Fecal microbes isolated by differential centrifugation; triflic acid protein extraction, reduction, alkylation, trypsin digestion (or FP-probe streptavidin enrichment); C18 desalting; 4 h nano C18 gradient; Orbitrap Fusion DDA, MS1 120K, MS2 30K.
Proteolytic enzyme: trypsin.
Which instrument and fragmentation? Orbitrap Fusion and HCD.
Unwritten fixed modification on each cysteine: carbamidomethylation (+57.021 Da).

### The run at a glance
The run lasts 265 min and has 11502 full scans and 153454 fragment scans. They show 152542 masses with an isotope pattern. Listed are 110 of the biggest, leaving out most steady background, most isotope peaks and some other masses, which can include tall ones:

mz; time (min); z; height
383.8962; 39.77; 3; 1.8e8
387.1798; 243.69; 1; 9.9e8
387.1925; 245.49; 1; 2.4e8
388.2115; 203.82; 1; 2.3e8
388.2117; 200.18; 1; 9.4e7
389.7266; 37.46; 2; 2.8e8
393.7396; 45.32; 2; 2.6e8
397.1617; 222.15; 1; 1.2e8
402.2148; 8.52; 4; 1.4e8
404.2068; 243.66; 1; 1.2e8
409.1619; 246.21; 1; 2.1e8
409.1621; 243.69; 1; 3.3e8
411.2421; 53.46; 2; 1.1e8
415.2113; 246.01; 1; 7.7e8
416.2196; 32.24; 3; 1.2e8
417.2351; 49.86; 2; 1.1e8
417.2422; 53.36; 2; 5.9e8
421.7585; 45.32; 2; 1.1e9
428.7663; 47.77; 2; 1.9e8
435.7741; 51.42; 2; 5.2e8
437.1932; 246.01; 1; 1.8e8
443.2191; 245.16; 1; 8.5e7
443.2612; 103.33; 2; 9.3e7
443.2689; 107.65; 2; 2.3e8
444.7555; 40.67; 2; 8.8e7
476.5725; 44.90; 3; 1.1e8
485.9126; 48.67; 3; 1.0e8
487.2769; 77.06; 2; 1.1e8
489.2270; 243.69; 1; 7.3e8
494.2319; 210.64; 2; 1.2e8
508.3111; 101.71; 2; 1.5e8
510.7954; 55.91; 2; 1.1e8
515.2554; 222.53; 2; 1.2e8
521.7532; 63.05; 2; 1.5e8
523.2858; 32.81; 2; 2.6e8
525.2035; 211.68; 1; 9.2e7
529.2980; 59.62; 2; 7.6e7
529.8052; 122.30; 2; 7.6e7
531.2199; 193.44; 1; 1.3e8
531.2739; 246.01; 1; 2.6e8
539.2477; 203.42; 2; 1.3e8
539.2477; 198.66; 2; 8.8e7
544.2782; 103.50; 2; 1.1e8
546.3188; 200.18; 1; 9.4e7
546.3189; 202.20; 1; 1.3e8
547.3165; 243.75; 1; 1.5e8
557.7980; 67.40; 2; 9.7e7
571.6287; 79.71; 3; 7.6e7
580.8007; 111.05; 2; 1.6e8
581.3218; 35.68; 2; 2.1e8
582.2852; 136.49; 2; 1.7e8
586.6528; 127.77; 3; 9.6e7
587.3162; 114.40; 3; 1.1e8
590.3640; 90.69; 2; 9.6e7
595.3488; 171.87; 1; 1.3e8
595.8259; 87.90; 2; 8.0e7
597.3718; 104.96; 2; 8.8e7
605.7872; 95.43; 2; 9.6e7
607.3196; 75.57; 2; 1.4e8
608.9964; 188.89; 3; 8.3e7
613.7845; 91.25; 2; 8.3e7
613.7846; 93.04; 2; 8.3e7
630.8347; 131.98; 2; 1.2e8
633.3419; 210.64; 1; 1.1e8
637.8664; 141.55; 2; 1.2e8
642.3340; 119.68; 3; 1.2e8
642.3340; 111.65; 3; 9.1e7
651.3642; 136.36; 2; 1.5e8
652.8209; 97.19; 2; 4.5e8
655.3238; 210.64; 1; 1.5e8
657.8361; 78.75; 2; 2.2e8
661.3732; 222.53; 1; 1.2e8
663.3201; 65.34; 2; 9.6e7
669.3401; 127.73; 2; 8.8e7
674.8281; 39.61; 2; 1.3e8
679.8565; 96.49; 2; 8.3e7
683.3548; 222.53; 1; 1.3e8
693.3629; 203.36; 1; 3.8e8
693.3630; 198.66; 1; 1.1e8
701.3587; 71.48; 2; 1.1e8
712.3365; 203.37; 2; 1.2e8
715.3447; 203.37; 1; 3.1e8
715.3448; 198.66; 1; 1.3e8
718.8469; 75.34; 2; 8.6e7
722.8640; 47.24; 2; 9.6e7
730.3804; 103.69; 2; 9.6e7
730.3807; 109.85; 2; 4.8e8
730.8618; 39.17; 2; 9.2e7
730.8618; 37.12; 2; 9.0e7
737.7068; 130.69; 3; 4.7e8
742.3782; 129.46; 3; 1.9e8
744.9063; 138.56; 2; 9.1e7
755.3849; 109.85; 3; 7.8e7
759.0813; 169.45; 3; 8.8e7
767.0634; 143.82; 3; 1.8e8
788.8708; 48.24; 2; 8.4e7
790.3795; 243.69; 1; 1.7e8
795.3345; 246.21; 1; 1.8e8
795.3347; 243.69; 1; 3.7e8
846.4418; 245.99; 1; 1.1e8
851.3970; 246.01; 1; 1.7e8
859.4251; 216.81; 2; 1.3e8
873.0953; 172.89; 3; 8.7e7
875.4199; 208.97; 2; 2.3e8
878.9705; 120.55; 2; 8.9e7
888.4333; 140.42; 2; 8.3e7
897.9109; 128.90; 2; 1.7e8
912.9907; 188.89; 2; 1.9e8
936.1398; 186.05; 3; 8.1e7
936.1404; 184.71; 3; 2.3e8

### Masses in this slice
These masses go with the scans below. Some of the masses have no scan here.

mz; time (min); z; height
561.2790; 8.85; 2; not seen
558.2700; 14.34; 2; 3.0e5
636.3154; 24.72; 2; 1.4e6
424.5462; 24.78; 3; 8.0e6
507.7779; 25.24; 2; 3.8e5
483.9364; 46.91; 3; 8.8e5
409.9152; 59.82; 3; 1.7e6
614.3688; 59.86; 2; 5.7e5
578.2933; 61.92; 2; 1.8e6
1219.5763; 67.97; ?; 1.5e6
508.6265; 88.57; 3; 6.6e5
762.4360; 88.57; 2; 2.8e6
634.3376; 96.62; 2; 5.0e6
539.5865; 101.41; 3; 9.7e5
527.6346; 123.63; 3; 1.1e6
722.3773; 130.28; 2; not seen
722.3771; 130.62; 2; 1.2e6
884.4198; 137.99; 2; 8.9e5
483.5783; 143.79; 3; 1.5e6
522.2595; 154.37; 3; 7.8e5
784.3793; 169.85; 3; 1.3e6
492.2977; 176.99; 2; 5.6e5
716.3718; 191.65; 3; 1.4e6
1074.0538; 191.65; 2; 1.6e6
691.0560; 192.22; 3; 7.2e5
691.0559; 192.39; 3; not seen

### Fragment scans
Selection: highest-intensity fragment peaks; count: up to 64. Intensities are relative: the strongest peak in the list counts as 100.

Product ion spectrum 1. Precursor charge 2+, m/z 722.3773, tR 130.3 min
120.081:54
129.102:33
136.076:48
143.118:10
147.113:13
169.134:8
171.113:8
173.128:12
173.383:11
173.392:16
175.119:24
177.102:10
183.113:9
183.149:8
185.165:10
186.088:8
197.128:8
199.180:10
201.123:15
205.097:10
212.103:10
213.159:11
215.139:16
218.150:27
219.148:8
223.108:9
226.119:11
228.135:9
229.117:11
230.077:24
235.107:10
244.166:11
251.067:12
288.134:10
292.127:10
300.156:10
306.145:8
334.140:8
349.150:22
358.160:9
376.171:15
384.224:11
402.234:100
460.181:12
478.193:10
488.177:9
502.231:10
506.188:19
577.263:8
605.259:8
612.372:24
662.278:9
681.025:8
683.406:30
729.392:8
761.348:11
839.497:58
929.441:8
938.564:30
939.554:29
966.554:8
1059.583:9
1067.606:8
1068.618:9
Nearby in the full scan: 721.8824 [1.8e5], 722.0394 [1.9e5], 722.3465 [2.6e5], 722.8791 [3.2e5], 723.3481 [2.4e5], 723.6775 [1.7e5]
Fragment ions: 147.113 -> y1, 402.234 -> y4, 612.372 -> y6, 683.406 -> y7, 839.497 -> y9, 938.564 -> y10, 1067.606 -> y11, 230.077 -> b3, 506.188 -> b5, 605.259 -> b6, 662.278 -> b7, 761.348 -> b8, 929.441 -> b10, 129.102 -> y1-H2O, 384.224 -> y4-H2O, 488.177 -> b5-H2O, 478.193 -> a5, 577.263 -> a6, 143.118 -> internal-VA-CO, 171.113 -> internal-VA, 177.102 -> internal-GF-CO, 201.123 -> internal-EV-CO, 205.097 -> internal-GF, 228.135 -> internal-GVA, 229.117 -> internal-EV, 334.140 -> internal-GFE, 120.081 -> immonium F, 1068.618 -> y11 isotope
Hits: {"DGGFEVGVAPIPGTK": "99%"}

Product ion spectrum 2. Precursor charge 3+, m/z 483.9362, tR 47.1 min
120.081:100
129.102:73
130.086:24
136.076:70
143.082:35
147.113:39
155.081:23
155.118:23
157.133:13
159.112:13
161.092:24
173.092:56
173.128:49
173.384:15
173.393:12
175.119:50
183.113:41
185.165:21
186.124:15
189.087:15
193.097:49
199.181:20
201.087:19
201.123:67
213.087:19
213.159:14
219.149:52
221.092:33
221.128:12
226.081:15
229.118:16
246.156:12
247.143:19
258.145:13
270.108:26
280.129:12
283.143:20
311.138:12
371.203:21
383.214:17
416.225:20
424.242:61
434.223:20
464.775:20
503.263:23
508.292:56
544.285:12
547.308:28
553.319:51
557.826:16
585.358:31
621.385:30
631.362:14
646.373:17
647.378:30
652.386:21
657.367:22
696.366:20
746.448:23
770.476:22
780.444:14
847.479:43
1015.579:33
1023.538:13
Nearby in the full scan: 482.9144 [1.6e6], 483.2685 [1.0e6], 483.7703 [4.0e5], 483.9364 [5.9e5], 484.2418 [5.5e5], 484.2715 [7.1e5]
Fragment ions: 147.113 -> y1, 585.358 -> y5, 770.476 -> y7, 464.775 -> y9^2, 1015.579 -> y10, 508.292 -> y10^2, 557.826 -> y11^2, 631.362 -> y12^2, 189.087 -> b2, 129.102 -> y1-H2O, 130.086 -> y1-NH3, 258.145 -> y2-H2O, 161.092 -> a2, 120.081 -> immonium F
Hits: {"STFVSSAGKPLVEK": "98%"}

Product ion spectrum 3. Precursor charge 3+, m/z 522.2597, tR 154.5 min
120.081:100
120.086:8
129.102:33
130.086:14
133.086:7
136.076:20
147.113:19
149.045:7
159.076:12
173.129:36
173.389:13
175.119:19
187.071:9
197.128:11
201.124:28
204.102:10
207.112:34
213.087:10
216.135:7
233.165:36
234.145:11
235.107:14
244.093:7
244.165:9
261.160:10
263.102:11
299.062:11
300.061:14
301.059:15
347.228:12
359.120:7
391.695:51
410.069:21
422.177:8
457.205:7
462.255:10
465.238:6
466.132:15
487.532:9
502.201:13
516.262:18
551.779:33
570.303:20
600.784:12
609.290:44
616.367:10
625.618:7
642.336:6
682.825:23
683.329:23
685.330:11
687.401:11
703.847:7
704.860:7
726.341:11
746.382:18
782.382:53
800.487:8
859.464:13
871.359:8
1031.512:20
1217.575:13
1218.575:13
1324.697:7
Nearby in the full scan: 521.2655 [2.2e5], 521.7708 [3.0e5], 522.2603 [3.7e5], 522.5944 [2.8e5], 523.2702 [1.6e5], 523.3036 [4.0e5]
Fragment ions: 147.113 -> y1, 234.145 -> y2, 347.228 -> y3, 462.255 -> y4, 746.382 -> y6, 859.464 -> y7, 1031.512 -> y9, 516.262 -> y9^2, 551.779 -> y10^2, 1217.575 -> y11, 609.290 -> y11^2, 682.825 -> y12^2, 726.341 -> y13^2, 201.124 -> b2, 129.102 -> y1-H2O, 130.086 -> y1-NH3, 216.135 -> y2-H2O, 600.784 -> y11-NH3^2, 173.129 -> a2, 159.076 -> internal-DA-CO, 187.071 -> internal-DA, 207.112 -> internal-SF-CO, 235.107 -> internal-SF, 244.093 -> internal-DAG, 263.102 -> internal-FD, 359.120 -> internal-DAGD, 120.081 -> immonium F, 683.329 -> y12^2 isotope, 1218.575 -> y11 isotope
Hits: {"LSFDAGDLHFDLSK": "99%"}

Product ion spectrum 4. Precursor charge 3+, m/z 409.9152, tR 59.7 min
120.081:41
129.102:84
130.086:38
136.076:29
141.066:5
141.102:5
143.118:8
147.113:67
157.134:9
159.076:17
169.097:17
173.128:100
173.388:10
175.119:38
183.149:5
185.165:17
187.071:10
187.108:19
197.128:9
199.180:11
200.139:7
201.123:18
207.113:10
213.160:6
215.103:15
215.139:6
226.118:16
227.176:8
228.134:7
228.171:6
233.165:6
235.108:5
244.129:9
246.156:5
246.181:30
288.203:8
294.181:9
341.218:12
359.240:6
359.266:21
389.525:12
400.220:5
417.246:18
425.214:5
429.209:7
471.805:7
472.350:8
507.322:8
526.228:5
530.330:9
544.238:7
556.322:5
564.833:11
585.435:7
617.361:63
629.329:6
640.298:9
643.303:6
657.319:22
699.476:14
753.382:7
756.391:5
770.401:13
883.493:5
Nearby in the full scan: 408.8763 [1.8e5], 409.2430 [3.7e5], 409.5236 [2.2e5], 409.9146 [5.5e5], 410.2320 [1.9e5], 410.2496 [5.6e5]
Fragment ions: 147.113 -> y1, 246.181 -> y2, 359.266 -> y3, 472.350 -> y4, 585.435 -> y5, 699.476 -> y6, 471.805 -> y8^2, 507.322 -> y9^2, 564.833 -> y10^2, 215.103 -> b2, 643.303 -> b6, 756.391 -> b7, 129.102 -> y1-H2O, 130.086 -> y1-NH3, 228.171 -> y2-H2O, 556.322 -> y10-NH3^2, 187.108 -> a2, 341.218 -> internal-NLI, 429.209 -> internal-ADKN
Hits: {"VDADKNLILVK": "99%"}

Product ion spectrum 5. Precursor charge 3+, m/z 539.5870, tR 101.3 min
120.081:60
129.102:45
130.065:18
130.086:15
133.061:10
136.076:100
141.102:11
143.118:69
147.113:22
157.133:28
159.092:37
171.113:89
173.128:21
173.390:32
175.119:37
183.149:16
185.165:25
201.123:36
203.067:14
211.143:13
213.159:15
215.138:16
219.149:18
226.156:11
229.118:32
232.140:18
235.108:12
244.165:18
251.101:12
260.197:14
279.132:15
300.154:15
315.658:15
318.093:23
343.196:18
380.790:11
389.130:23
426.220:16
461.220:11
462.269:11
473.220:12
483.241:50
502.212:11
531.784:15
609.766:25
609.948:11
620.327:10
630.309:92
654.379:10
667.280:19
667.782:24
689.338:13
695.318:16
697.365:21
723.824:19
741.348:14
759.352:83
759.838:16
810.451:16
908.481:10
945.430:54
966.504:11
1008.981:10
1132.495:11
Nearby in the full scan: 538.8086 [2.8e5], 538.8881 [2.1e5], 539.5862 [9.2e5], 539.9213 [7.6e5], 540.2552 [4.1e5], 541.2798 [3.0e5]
Fragment ions: 175.119 -> y1, 232.140 -> y2, 426.220 -> y4, 483.241 -> y5, 630.309 -> y6, 315.658 -> y6^2, 759.352 -> y7, 945.430 -> y8, 473.220 -> y8^2, 609.766 -> y11^2, 667.280 -> y12^2, 723.824 -> y13^2, 171.113 -> b2, 741.348 -> y7-H2O, 143.118 -> a2, 201.123 -> internal-LD-CO, 203.067 -> internal-DS, 229.118 -> internal-LD, 300.154 -> internal-ALD, 318.093 -> internal-DSD, 389.130 -> internal-DSDA, 120.081 -> immonium F, 159.092 -> immonium W, 667.782 -> y12^2 isotope
Hits: {"VALDSDAWEFGGHGR": "99%"}

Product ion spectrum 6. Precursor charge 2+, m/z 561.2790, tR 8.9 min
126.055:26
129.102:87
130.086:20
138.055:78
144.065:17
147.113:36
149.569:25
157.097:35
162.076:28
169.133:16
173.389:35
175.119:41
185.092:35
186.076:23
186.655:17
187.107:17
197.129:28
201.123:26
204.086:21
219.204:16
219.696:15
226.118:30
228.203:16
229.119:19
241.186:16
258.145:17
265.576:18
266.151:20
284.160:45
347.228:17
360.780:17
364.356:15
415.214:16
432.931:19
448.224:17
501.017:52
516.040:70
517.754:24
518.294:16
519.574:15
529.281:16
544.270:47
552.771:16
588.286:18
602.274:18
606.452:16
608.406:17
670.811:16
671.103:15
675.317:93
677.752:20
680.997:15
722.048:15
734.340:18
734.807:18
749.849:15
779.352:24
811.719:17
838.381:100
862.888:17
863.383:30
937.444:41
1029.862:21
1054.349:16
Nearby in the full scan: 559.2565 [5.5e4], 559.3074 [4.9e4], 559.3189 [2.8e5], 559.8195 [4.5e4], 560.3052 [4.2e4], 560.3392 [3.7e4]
Fragment ions: nothing assigned
Hits: unassigned

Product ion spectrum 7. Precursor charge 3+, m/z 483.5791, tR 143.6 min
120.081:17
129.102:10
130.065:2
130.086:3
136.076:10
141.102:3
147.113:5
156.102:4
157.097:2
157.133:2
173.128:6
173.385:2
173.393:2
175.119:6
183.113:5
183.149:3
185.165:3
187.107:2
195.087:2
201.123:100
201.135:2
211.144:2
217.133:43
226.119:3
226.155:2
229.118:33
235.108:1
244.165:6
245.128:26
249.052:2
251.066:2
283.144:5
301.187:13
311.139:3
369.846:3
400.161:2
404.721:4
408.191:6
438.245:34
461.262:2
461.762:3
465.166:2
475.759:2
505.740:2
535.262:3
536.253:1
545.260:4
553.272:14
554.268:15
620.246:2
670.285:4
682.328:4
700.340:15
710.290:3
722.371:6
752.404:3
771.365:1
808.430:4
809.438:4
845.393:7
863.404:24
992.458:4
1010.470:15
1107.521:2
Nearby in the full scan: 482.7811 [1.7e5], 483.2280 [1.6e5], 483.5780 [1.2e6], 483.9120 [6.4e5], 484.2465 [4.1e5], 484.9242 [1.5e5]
Fragment ions: 147.113 -> y1, 244.165 -> y2, 301.187 -> y3, 438.245 -> y4, 553.272 -> y5, 700.340 -> y6, 863.404 -> y7, 1010.470 -> y8, 505.740 -> y8^2, 1107.521 -> y9, 554.268 -> y9^2, 369.846 -> y9^3, 229.118 -> b2, 129.102 -> y1-H2O, 130.086 -> y1-NH3, 226.155 -> y2-H2O, 535.262 -> y5-H2O, 682.328 -> y6-H2O, 845.393 -> y7-H2O, 992.458 -> y8-H2O, 545.260 -> y9-H2O^2, 201.123 -> a2, 183.149 -> internal-IP-CO, 195.087 -> internal-HG, 211.144 -> internal-IP, 217.133 -> internal-PF-CO, 245.128 -> internal-PF, 283.144 -> internal-FY-CO, 311.139 -> internal-FY, 400.161 -> internal-FDH, 408.191 -> internal-PFY, 670.285 -> internal-PFYFD, 120.081 -> immonium F, 136.076 -> immonium Y
Hits: {"DIIPFYFDHGPK": "99%"}

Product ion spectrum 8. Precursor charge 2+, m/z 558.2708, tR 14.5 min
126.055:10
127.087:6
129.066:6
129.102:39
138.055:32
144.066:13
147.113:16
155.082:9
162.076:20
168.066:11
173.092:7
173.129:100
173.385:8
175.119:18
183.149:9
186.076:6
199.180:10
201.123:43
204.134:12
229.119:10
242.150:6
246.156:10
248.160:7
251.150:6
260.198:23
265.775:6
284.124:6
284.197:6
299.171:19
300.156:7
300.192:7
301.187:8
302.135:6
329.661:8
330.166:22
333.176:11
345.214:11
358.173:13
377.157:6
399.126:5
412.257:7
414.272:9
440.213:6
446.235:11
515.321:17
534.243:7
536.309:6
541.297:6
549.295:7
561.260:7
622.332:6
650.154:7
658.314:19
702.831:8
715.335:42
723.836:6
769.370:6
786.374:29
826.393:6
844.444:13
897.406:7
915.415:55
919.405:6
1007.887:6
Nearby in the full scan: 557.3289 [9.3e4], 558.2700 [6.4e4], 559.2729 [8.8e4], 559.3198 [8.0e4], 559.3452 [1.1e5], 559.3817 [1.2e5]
Fragment ions: 175.119 -> y1, 246.156 -> y2, 446.235 -> y4, 561.260 -> y5, 658.314 -> y6, 329.661 -> y6^2, 715.335 -> y7, 358.173 -> y7^2, 786.374 -> y8, 915.415 -> y9, 201.123 -> b2, 330.166 -> b3, 897.406 -> y9-H2O, 440.213 -> b5-H2O, 173.129 -> a2, 127.087 -> internal-GP-CO, 129.066 -> internal-AG, 155.082 -> internal-GP, 229.119 -> internal-VE, 284.124 -> internal-PDA, 300.156 -> internal-VEA
Hits: {"TVEAGPDAEAR": "99%"}

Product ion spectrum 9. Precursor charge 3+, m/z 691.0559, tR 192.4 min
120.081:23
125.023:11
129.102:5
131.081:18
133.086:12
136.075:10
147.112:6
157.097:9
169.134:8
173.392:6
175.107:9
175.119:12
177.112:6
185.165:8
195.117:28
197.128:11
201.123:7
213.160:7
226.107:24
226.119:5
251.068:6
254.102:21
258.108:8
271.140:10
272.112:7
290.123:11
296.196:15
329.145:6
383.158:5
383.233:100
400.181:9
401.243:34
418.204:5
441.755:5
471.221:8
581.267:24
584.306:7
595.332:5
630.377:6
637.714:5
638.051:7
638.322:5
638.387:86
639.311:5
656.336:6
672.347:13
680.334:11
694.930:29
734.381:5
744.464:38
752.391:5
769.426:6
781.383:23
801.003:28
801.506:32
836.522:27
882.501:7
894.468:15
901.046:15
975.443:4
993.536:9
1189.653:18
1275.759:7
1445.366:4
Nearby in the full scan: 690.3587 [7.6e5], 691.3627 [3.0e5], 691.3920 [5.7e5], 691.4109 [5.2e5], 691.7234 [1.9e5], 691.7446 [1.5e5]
Fragment ions: 175.119 -> y1, 418.204 -> y3, 581.267 -> y4, 680.334 -> y5, 781.383 -> y6, 894.468 -> y7, 993.536 -> y8, 1189.653 -> y10, 595.332 -> y10^2, 656.336 -> b7, 769.426 -> b8, 882.501 -> b9, 638.322 -> b7-H2O, 639.311 -> b7-NH3, 752.391 -> b8-NH3, 136.075 -> immonium Y
Hits: {"TANQAGLIIPVVITVYQDR": "99%"}

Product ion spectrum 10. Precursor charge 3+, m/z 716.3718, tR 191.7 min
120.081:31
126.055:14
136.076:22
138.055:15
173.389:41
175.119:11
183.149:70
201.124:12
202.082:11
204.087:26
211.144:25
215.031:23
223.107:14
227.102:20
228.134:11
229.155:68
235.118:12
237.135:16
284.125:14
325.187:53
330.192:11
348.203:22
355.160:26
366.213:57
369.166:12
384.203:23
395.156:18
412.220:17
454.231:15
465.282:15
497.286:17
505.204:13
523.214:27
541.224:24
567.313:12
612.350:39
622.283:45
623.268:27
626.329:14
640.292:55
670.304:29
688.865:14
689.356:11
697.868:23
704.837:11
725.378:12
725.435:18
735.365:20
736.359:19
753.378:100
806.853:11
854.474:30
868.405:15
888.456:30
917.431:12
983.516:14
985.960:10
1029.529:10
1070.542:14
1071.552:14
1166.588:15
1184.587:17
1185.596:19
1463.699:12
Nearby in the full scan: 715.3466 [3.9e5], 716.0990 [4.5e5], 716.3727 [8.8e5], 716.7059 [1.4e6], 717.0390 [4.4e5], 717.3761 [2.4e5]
Fragment ions: 229.155 -> y2, 366.213 -> y3, 465.282 -> y4, 612.350 -> y5, 725.435 -> y6, 854.474 -> y7, 983.516 -> y8, 1070.542 -> y9, 1184.587 -> y10, 697.868 -> y12^2, 284.125 -> b3, 541.224 -> b5, 640.292 -> b6, 753.378 -> b7, 211.144 -> y2-H2O, 348.203 -> y3-H2O, 1166.588 -> y10-H2O, 688.865 -> y12-H2O^2, 689.356 -> y12-NH3^2, 395.156 -> b4-H2O, 523.214 -> b5-H2O, 622.283 -> b6-H2O, 623.268 -> b6-NH3, 735.365 -> b7-H2O, 736.359 -> b7-NH3, 725.378 -> a7, 202.082 -> internal-NS, 227.102 -> internal-PE, 228.134 -> internal-QV, 235.118 -> internal-HP, 237.135 -> internal-VH, 325.187 -> internal-PIN, 355.160 -> internal-PEQ, 384.203 -> internal-FVH, 412.220 -> internal-PINS, 454.231 -> internal-PEQV, 497.286 -> internal-LFVH, 567.313 -> internal-PEQVI, 670.304 -> internal-PINSEE, 120.081 -> immonium F, 1071.552 -> y9 isotope, 1185.596 -> y10 isotope
Hits: {"EGPEQVIPINSEELFVHPL": "99%"}

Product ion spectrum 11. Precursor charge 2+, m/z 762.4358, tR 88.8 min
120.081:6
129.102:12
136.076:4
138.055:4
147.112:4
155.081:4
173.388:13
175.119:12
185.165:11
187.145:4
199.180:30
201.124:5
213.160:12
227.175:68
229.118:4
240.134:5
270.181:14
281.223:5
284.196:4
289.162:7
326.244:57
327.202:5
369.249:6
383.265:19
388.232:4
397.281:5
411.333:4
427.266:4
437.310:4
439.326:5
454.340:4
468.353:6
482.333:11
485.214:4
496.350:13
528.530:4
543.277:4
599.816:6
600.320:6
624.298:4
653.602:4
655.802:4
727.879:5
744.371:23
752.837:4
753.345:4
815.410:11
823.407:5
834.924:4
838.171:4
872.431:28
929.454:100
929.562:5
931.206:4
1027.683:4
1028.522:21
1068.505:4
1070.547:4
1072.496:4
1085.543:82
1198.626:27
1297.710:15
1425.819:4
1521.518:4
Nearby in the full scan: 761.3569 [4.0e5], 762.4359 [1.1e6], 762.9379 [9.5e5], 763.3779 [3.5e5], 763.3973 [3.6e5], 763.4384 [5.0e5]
Fragment ions: 175.119 -> y1, 289.162 -> y2, 388.232 -> y3, 744.371 -> y7, 815.410 -> y8, 872.431 -> y9, 929.454 -> y10, 1028.522 -> y11, 1085.543 -> y12, 543.277 -> y12^2, 1198.626 -> y13, 599.816 -> y13^2, 227.175 -> b2, 326.244 -> b3, 439.326 -> b4, 496.350 -> b5, 199.180 -> a2, 411.333 -> a4, 468.353 -> a5, 185.165 -> internal-LV-CO, 213.160 -> internal-LV, 270.181 -> internal-VIG, 327.202 -> internal-IGVG, 369.249 -> internal-VIGV, 383.265 -> internal-LVIG, 600.320 -> y13^2 isotope
Hits: {"ILVIGVGGAGNNAVNR": "99%"}

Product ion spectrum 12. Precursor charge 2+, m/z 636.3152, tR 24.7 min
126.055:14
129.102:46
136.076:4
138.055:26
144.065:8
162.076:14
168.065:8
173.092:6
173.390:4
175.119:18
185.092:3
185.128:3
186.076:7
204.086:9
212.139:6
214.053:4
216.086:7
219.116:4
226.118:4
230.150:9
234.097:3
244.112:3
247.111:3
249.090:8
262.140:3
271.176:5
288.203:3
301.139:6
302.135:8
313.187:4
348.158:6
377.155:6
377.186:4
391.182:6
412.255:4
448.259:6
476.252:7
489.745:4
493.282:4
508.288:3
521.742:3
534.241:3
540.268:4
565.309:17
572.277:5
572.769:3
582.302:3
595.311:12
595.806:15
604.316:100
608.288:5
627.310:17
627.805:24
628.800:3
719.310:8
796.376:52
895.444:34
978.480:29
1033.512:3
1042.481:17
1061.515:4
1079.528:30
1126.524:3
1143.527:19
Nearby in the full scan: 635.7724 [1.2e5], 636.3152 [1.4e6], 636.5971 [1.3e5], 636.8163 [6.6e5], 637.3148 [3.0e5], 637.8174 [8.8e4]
Fragment ions: 175.119 -> y1, 288.203 -> y2, 508.288 -> y4, 565.309 -> y5, 796.376 -> y7, 895.444 -> y8, 1042.481 -> y9, 521.742 -> y9^2, 1143.527 -> y10, 230.150 -> b2, 377.186 -> b3, 476.252 -> b4, 271.176 -> y2-NH3, 978.480 -> y9-CH4SO, 489.745 -> y9-CH4SO^2, 1079.528 -> y10-CH4SO, 212.139 -> b2-H2O, 313.187 -> b3-CH4SO, 412.255 -> b4-CH4SO, 1033.512 -> b10-CH4SO, 448.259 -> a4, 604.316 -> precursor-CH4SO^2, 627.310 -> precursor-H2O^2, 627.805 -> precursor-NH3^2, 348.158 -> internal-TM[Oxidation]V, 136.076 -> immonium Y
Hits: {"KTM[Oxidation]VCAGGYIR": "99%"}

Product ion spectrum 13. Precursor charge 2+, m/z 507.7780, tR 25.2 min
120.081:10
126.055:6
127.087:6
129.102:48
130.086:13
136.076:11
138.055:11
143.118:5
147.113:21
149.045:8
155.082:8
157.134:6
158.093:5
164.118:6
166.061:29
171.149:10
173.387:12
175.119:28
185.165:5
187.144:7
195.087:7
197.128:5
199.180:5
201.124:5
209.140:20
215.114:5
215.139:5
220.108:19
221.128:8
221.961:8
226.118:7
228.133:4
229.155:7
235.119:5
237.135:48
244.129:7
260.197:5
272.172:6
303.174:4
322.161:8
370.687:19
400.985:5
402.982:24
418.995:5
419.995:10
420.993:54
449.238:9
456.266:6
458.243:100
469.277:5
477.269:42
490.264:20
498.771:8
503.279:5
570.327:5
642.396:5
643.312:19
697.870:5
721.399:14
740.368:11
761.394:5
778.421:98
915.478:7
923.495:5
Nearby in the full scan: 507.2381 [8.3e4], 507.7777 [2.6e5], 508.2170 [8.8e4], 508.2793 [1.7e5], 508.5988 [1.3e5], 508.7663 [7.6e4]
Fragment ions: 175.119 -> y1, 303.174 -> y2, 721.399 -> y6, 778.421 -> y7, 915.478 -> y8, 458.243 -> y8^2, 237.135 -> b2, 158.093 -> y1-NH3, 761.394 -> y7-NH3, 449.238 -> y8-H2O^2, 209.140 -> a2, 498.771 -> precursor-H2O^2, 120.081 -> immonium F
Hits: {"VHGSALFQR": "99%"}

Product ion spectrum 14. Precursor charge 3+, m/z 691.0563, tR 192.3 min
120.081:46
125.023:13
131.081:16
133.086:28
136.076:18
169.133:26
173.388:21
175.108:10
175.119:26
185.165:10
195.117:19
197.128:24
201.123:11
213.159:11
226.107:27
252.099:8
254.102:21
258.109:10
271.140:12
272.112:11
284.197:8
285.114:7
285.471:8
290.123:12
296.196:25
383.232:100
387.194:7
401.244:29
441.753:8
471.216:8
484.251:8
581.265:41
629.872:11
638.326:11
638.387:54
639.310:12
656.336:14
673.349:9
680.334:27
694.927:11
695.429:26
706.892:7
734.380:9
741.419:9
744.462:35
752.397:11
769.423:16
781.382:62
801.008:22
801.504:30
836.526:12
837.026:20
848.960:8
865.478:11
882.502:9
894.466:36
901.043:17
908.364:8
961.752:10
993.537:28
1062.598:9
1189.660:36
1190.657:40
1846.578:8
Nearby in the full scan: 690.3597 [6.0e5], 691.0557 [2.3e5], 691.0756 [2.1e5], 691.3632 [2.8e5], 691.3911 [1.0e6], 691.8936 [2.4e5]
The same precursor as scan 9 and at about the same time. Shared peaks include scan 9's b9, y1, y4, y5, y6, y7, y8 and y10.
Fragment ions: 175.119 -> y1, 581.265 -> y4, 680.334 -> y5, 781.382 -> y6, 894.466 -> y7, 993.537 -> y8, 1189.660 -> y10, 656.336 -> b7, 769.423 -> b8, 882.502 -> b9, 638.326 -> b7-H2O, 639.310 -> b7-NH3, 752.397 -> b8-NH3, 865.478 -> b9-NH3, 284.197 -> internal-GLI, 296.196 -> internal-PVV, 136.076 -> immonium Y, 1190.657 -> y10 isotope
Hits: {"TANQAGLIIPVVITVYQDR": "99%"}

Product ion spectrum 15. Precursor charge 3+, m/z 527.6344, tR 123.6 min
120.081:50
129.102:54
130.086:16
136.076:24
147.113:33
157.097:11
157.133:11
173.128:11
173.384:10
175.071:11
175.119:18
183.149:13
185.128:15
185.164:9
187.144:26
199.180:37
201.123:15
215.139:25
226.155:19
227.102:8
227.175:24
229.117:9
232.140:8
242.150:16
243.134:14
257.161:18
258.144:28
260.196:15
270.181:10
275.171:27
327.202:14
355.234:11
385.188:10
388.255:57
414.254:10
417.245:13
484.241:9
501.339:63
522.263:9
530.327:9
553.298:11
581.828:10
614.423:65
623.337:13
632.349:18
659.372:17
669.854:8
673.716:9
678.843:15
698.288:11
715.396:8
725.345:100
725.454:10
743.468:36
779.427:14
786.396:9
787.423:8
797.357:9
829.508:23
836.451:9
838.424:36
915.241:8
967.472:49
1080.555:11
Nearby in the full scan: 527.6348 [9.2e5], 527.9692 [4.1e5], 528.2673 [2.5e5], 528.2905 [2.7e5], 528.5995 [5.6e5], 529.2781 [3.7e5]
Fragment ions: 147.113 -> y1, 275.171 -> y2, 388.255 -> y3, 501.339 -> y4, 614.423 -> y5, 743.468 -> y6, 226.155 -> b2, 327.202 -> b3, 553.298 -> b5, 725.345 -> b7, 838.424 -> b8, 967.472 -> b9, 484.241 -> b9^2, 1080.555 -> b10, 129.102 -> y1-H2O, 130.086 -> y1-NH3, 257.161 -> y2-H2O, 258.144 -> y2-NH3, 725.454 -> y6-H2O, 669.854 -> y12-NH3^2, 199.180 -> internal-IL-CO, 201.123 -> internal-DL-CO, 215.139 -> internal-LE-CO, 227.102 -> internal-PE, 227.175 -> internal-IL, 229.117 -> internal-DL, 242.150 -> internal-LQ, 243.134 -> internal-LE, 355.234 -> internal-LLQ
Hits: {"KPTPEGDLEILLQK": "99%"}

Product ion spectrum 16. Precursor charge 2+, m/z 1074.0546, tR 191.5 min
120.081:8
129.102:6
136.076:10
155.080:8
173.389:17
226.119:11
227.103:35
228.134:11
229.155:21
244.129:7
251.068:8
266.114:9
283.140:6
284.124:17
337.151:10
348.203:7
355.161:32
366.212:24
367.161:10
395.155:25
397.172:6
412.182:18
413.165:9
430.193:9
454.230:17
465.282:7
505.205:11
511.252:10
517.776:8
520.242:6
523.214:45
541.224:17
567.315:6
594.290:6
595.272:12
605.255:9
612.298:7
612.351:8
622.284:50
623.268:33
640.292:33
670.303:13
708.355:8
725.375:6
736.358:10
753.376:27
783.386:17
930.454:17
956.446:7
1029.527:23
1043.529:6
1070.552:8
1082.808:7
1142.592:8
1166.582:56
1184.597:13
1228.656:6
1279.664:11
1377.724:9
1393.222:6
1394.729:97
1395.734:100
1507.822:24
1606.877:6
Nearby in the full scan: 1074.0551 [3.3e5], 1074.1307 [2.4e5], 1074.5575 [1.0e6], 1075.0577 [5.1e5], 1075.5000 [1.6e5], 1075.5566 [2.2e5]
Same neutral mass as scan 10, at another charge and at about the same time. Recurring here: scan 10's b6, b7, y2, y3, y4, y5, y9 and y10.
Fragment ions: 229.155 -> y2, 366.212 -> y3, 465.282 -> y4, 612.351 -> y5, 1070.552 -> y9, 1184.597 -> y10, 1394.729 -> y12, 1507.822 -> y13, 1606.877 -> y14, 284.124 -> b3, 413.165 -> b4, 541.224 -> b5, 640.292 -> b6, 753.376 -> b7, 348.203 -> y3-H2O, 1166.582 -> y10-H2O, 1279.664 -> y11-H2O, 266.114 -> b3-H2O, 395.155 -> b4-H2O, 523.214 -> b5-H2O, 622.284 -> b6-H2O, 623.268 -> b6-NH3, 736.358 -> b7-NH3, 612.298 -> a6, 155.080 -> internal-GP, 227.103 -> internal-PE, 228.134 -> internal-QV, 337.151 -> internal-PEQ-H2O, 355.161 -> internal-PEQ, 412.182 -> internal-GPEQ, 454.230 -> internal-PEQV, 567.315 -> internal-PEQVI, 670.303 -> internal-PINSEE, 120.081 -> immonium F, 1395.734 -> y12 isotope
Hits: {"EGPEQVIPINSEELFVHPL": "99%"}

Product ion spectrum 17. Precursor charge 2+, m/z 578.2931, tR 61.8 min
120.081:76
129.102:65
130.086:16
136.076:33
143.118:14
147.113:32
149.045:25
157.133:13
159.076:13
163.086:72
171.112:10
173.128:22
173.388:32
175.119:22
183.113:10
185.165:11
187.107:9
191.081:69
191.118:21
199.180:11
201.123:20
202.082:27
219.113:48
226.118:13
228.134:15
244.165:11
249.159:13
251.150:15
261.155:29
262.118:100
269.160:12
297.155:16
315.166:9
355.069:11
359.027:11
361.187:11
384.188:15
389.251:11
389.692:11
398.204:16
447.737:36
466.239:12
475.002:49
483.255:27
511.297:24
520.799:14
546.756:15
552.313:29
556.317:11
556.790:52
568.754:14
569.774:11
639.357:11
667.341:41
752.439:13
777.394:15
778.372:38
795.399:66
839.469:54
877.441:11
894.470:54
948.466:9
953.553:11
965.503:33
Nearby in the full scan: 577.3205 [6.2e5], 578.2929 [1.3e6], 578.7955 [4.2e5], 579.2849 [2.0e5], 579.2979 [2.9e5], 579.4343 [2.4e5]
Fragment ions: 147.113 -> y1, 389.251 -> y3, 552.313 -> y4, 667.341 -> y5, 795.399 -> y6, 398.204 -> y6^2, 894.470 -> y7, 447.737 -> y7^2, 965.503 -> y8, 483.255 -> y8^2, 191.081 -> b1, 262.118 -> b2, 361.187 -> b3, 129.102 -> y1-H2O, 130.086 -> y1-NH3, 777.394 -> y6-H2O, 778.372 -> y6-NH3, 389.692 -> y6-NH3^2, 877.441 -> y7-NH3, 163.086 -> a1, 569.774 -> precursor-NH3^2, 143.118 -> internal-AV-CO, 171.112 -> internal-AV, 228.134 -> internal-VQ, 120.081 -> immonium F, 136.076 -> immonium Y
Hits: {"[Carbamyl]-FAVQDYNKK": "90%"}

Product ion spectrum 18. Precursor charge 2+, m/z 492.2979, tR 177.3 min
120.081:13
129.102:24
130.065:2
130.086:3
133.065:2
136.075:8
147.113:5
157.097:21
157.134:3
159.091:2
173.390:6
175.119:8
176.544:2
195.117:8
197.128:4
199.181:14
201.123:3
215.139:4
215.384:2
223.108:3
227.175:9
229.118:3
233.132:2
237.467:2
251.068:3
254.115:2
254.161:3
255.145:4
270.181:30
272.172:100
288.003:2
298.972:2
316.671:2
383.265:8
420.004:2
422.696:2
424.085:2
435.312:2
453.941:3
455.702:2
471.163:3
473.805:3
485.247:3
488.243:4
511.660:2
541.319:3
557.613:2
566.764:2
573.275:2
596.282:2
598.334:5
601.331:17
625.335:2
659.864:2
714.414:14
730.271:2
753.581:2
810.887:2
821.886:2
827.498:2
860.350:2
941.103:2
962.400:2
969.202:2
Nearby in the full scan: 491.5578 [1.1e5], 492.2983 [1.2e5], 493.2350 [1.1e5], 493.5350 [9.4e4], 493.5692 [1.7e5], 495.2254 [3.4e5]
Fragment ions: 175.119 -> y1, 272.172 -> y2, 488.243 -> y4, 601.331 -> y5, 714.414 -> y6, 827.498 -> y7, 157.097 -> b1, 270.181 -> b2, 383.265 -> b3, 254.161 -> y2-H2O, 255.145 -> y2-NH3, 129.102 -> a1, 197.128 -> internal-LT-H2O, 199.181 -> internal-LI-CO, 215.139 -> internal-LT, 227.175 -> internal-LI
Hits: {"[Carbamyl]-LLILTDPR": "85%"}

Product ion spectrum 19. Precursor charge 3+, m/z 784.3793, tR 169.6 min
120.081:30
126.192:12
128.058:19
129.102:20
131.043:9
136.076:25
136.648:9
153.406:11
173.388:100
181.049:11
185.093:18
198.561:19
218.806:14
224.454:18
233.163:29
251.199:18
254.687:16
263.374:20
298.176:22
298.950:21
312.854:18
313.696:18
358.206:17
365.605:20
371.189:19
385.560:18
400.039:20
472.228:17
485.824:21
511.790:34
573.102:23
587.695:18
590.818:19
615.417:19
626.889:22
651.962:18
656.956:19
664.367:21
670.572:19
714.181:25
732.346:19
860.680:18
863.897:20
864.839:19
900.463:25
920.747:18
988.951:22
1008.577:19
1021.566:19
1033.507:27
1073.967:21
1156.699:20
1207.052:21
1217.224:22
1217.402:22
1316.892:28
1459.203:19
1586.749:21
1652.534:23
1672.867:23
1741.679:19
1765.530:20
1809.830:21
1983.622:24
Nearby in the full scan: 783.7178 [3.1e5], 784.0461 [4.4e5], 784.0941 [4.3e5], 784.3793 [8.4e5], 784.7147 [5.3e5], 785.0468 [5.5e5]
Fragment ions: nothing assigned
Hits: no peptide assigned

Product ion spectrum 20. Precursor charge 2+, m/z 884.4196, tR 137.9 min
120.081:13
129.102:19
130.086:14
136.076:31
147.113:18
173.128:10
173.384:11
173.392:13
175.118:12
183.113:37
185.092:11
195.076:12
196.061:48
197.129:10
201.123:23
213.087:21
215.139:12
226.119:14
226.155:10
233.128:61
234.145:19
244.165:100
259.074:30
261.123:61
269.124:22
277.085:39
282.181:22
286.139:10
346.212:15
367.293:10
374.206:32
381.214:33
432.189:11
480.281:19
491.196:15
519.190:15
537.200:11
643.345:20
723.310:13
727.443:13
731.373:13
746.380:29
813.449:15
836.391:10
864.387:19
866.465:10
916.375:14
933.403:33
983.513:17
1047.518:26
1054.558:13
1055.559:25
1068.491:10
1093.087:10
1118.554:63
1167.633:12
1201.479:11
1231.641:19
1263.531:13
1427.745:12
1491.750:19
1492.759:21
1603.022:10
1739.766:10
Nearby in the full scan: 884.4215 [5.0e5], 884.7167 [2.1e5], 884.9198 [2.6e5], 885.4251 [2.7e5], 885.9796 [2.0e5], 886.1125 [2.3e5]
Fragment ions: 147.113 -> y1, 234.145 -> y2, 381.214 -> y3, 480.281 -> y4, 643.345 -> y5, 813.449 -> y7, 1047.518 -> y9, 1118.554 -> y10, 1231.641 -> y11, 1491.750 -> y13, 746.380 -> y13^2, 277.085 -> b2, 537.200 -> b4, 129.102 -> y1-H2O, 130.086 -> y1-NH3, 983.513 -> y9-CH4SO, 1054.558 -> y10-CH4SO, 1167.633 -> y11-CH4SO, 213.087 -> b2-CH4SO, 259.074 -> b2-H2O, 519.190 -> b4-H2O, 374.206 -> internal-PYI, 120.081 -> immonium F, 136.076 -> immonium Y, 1492.759 -> y13 isotope
Hits: {"EM[Oxidation]PYIASM[Oxidation]GIYVFSK": "99%"}

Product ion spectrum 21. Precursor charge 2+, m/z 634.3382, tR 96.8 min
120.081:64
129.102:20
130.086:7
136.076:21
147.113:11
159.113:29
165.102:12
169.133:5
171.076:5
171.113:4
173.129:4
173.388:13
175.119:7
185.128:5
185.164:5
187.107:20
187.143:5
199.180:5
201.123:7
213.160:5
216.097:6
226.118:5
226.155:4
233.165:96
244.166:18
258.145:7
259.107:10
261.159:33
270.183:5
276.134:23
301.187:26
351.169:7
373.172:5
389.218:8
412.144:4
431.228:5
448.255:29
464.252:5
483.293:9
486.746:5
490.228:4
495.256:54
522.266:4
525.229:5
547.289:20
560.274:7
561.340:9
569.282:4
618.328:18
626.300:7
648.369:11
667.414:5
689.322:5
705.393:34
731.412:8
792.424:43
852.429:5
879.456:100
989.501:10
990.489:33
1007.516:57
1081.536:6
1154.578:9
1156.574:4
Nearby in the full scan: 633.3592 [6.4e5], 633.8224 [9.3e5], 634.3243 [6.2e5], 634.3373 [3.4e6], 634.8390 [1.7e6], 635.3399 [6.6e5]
Fragment ions: 147.113 -> y1, 244.166 -> y2, 301.187 -> y3, 448.255 -> y4, 561.340 -> y5, 648.369 -> y6, 705.393 -> y7, 792.424 -> y8, 879.456 -> y9, 1007.516 -> y10, 1154.578 -> y11, 261.159 -> b2, 389.218 -> b3, 129.102 -> y1-H2O, 130.086 -> y1-NH3, 226.155 -> y2-H2O, 431.228 -> y4-NH3, 989.501 -> y10-H2O, 990.489 -> y10-NH3, 495.256 -> y10-H2O^2, 569.282 -> y11-NH3^2, 689.322 -> b7-H2O, 233.165 -> a2, 173.129 -> internal-SI-CO, 201.123 -> internal-SI, 216.097 -> internal-QS, 258.145 -> internal-GSI, 276.134 -> internal-FQ, 120.081 -> immonium F
Hits: {"IFQSSGSIFGPK": "99%"}

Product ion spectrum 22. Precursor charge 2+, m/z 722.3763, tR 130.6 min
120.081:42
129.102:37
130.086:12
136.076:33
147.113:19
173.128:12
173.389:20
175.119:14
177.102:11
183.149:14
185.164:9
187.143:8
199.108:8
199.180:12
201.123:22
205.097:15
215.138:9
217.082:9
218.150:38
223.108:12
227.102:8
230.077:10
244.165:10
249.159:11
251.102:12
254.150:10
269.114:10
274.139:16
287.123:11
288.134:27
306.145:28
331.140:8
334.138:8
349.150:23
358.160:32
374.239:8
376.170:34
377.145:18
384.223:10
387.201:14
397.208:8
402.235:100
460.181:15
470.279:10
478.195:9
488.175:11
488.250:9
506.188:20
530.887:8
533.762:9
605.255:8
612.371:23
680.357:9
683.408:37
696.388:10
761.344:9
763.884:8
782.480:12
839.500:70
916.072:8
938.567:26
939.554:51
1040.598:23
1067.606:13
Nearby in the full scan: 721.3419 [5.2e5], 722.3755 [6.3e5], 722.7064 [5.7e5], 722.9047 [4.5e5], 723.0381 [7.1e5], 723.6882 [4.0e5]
The same precursor as scan 1 and at about the same time. Shared peaks include that scan's b8, y1, y4, y6, y7, y9, y10 and y11.
Fragment ions: 147.113 -> y1, 402.235 -> y4, 612.371 -> y6, 683.408 -> y7, 782.480 -> y8, 839.500 -> y9, 938.567 -> y10, 1067.606 -> y11, 230.077 -> b3, 377.145 -> b4, 506.188 -> b5, 605.255 -> b6, 761.344 -> b8, 129.102 -> y1-H2O, 130.086 -> y1-NH3, 384.223 -> y4-H2O, 488.175 -> b5-H2O, 349.150 -> a4, 478.195 -> a5, 334.138 -> internal-GFE, 120.081 -> immonium F
Hits: {"DGGFEVGVAPIPGTK": "99%"}

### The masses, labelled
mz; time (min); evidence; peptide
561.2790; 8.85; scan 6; no label
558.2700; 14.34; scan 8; TVEAGPDAEAR
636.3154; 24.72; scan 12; KTM[Oxidation]VCAGGYIR
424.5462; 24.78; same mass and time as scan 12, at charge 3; KTM[Oxidation]VCAGGYIR
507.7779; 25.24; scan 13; VHGSALFQR
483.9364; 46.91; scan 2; STFVSSAGKPLVEK
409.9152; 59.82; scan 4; VDADKNLILVK
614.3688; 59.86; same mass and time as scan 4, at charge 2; VDADKNLILVK
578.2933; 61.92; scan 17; [Carbamyl]-FAVQDYNKK
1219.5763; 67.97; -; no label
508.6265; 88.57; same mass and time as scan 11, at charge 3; ILVIGVGGAGNNAVNR
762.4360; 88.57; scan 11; ILVIGVGGAGNNAVNR
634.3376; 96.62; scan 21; IFQSSGSIFGPK
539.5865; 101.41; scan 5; VALDSDAWEFGGHGR
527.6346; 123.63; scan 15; KPTPEGDLEILLQK
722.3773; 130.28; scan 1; DGGFEVGVAPIPGTK
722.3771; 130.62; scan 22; DGGFEVGVAPIPGTK
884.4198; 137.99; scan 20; EM[Oxidation]PYIASM[Oxidation]GIYVFSK
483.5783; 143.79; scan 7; DIIPFYFDHGPK
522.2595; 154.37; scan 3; LSFDAGDLHFDLSK
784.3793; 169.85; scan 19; no label
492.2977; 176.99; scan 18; [Carbamyl]-LLILTDPR
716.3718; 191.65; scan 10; EGPEQVIPINSEELFVHPL
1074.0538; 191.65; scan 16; EGPEQVIPINSEELFVHPL
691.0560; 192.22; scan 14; TANQAGLIIPVVITVYQDR
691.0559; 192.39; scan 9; TANQAGLIIPVVITVYQDR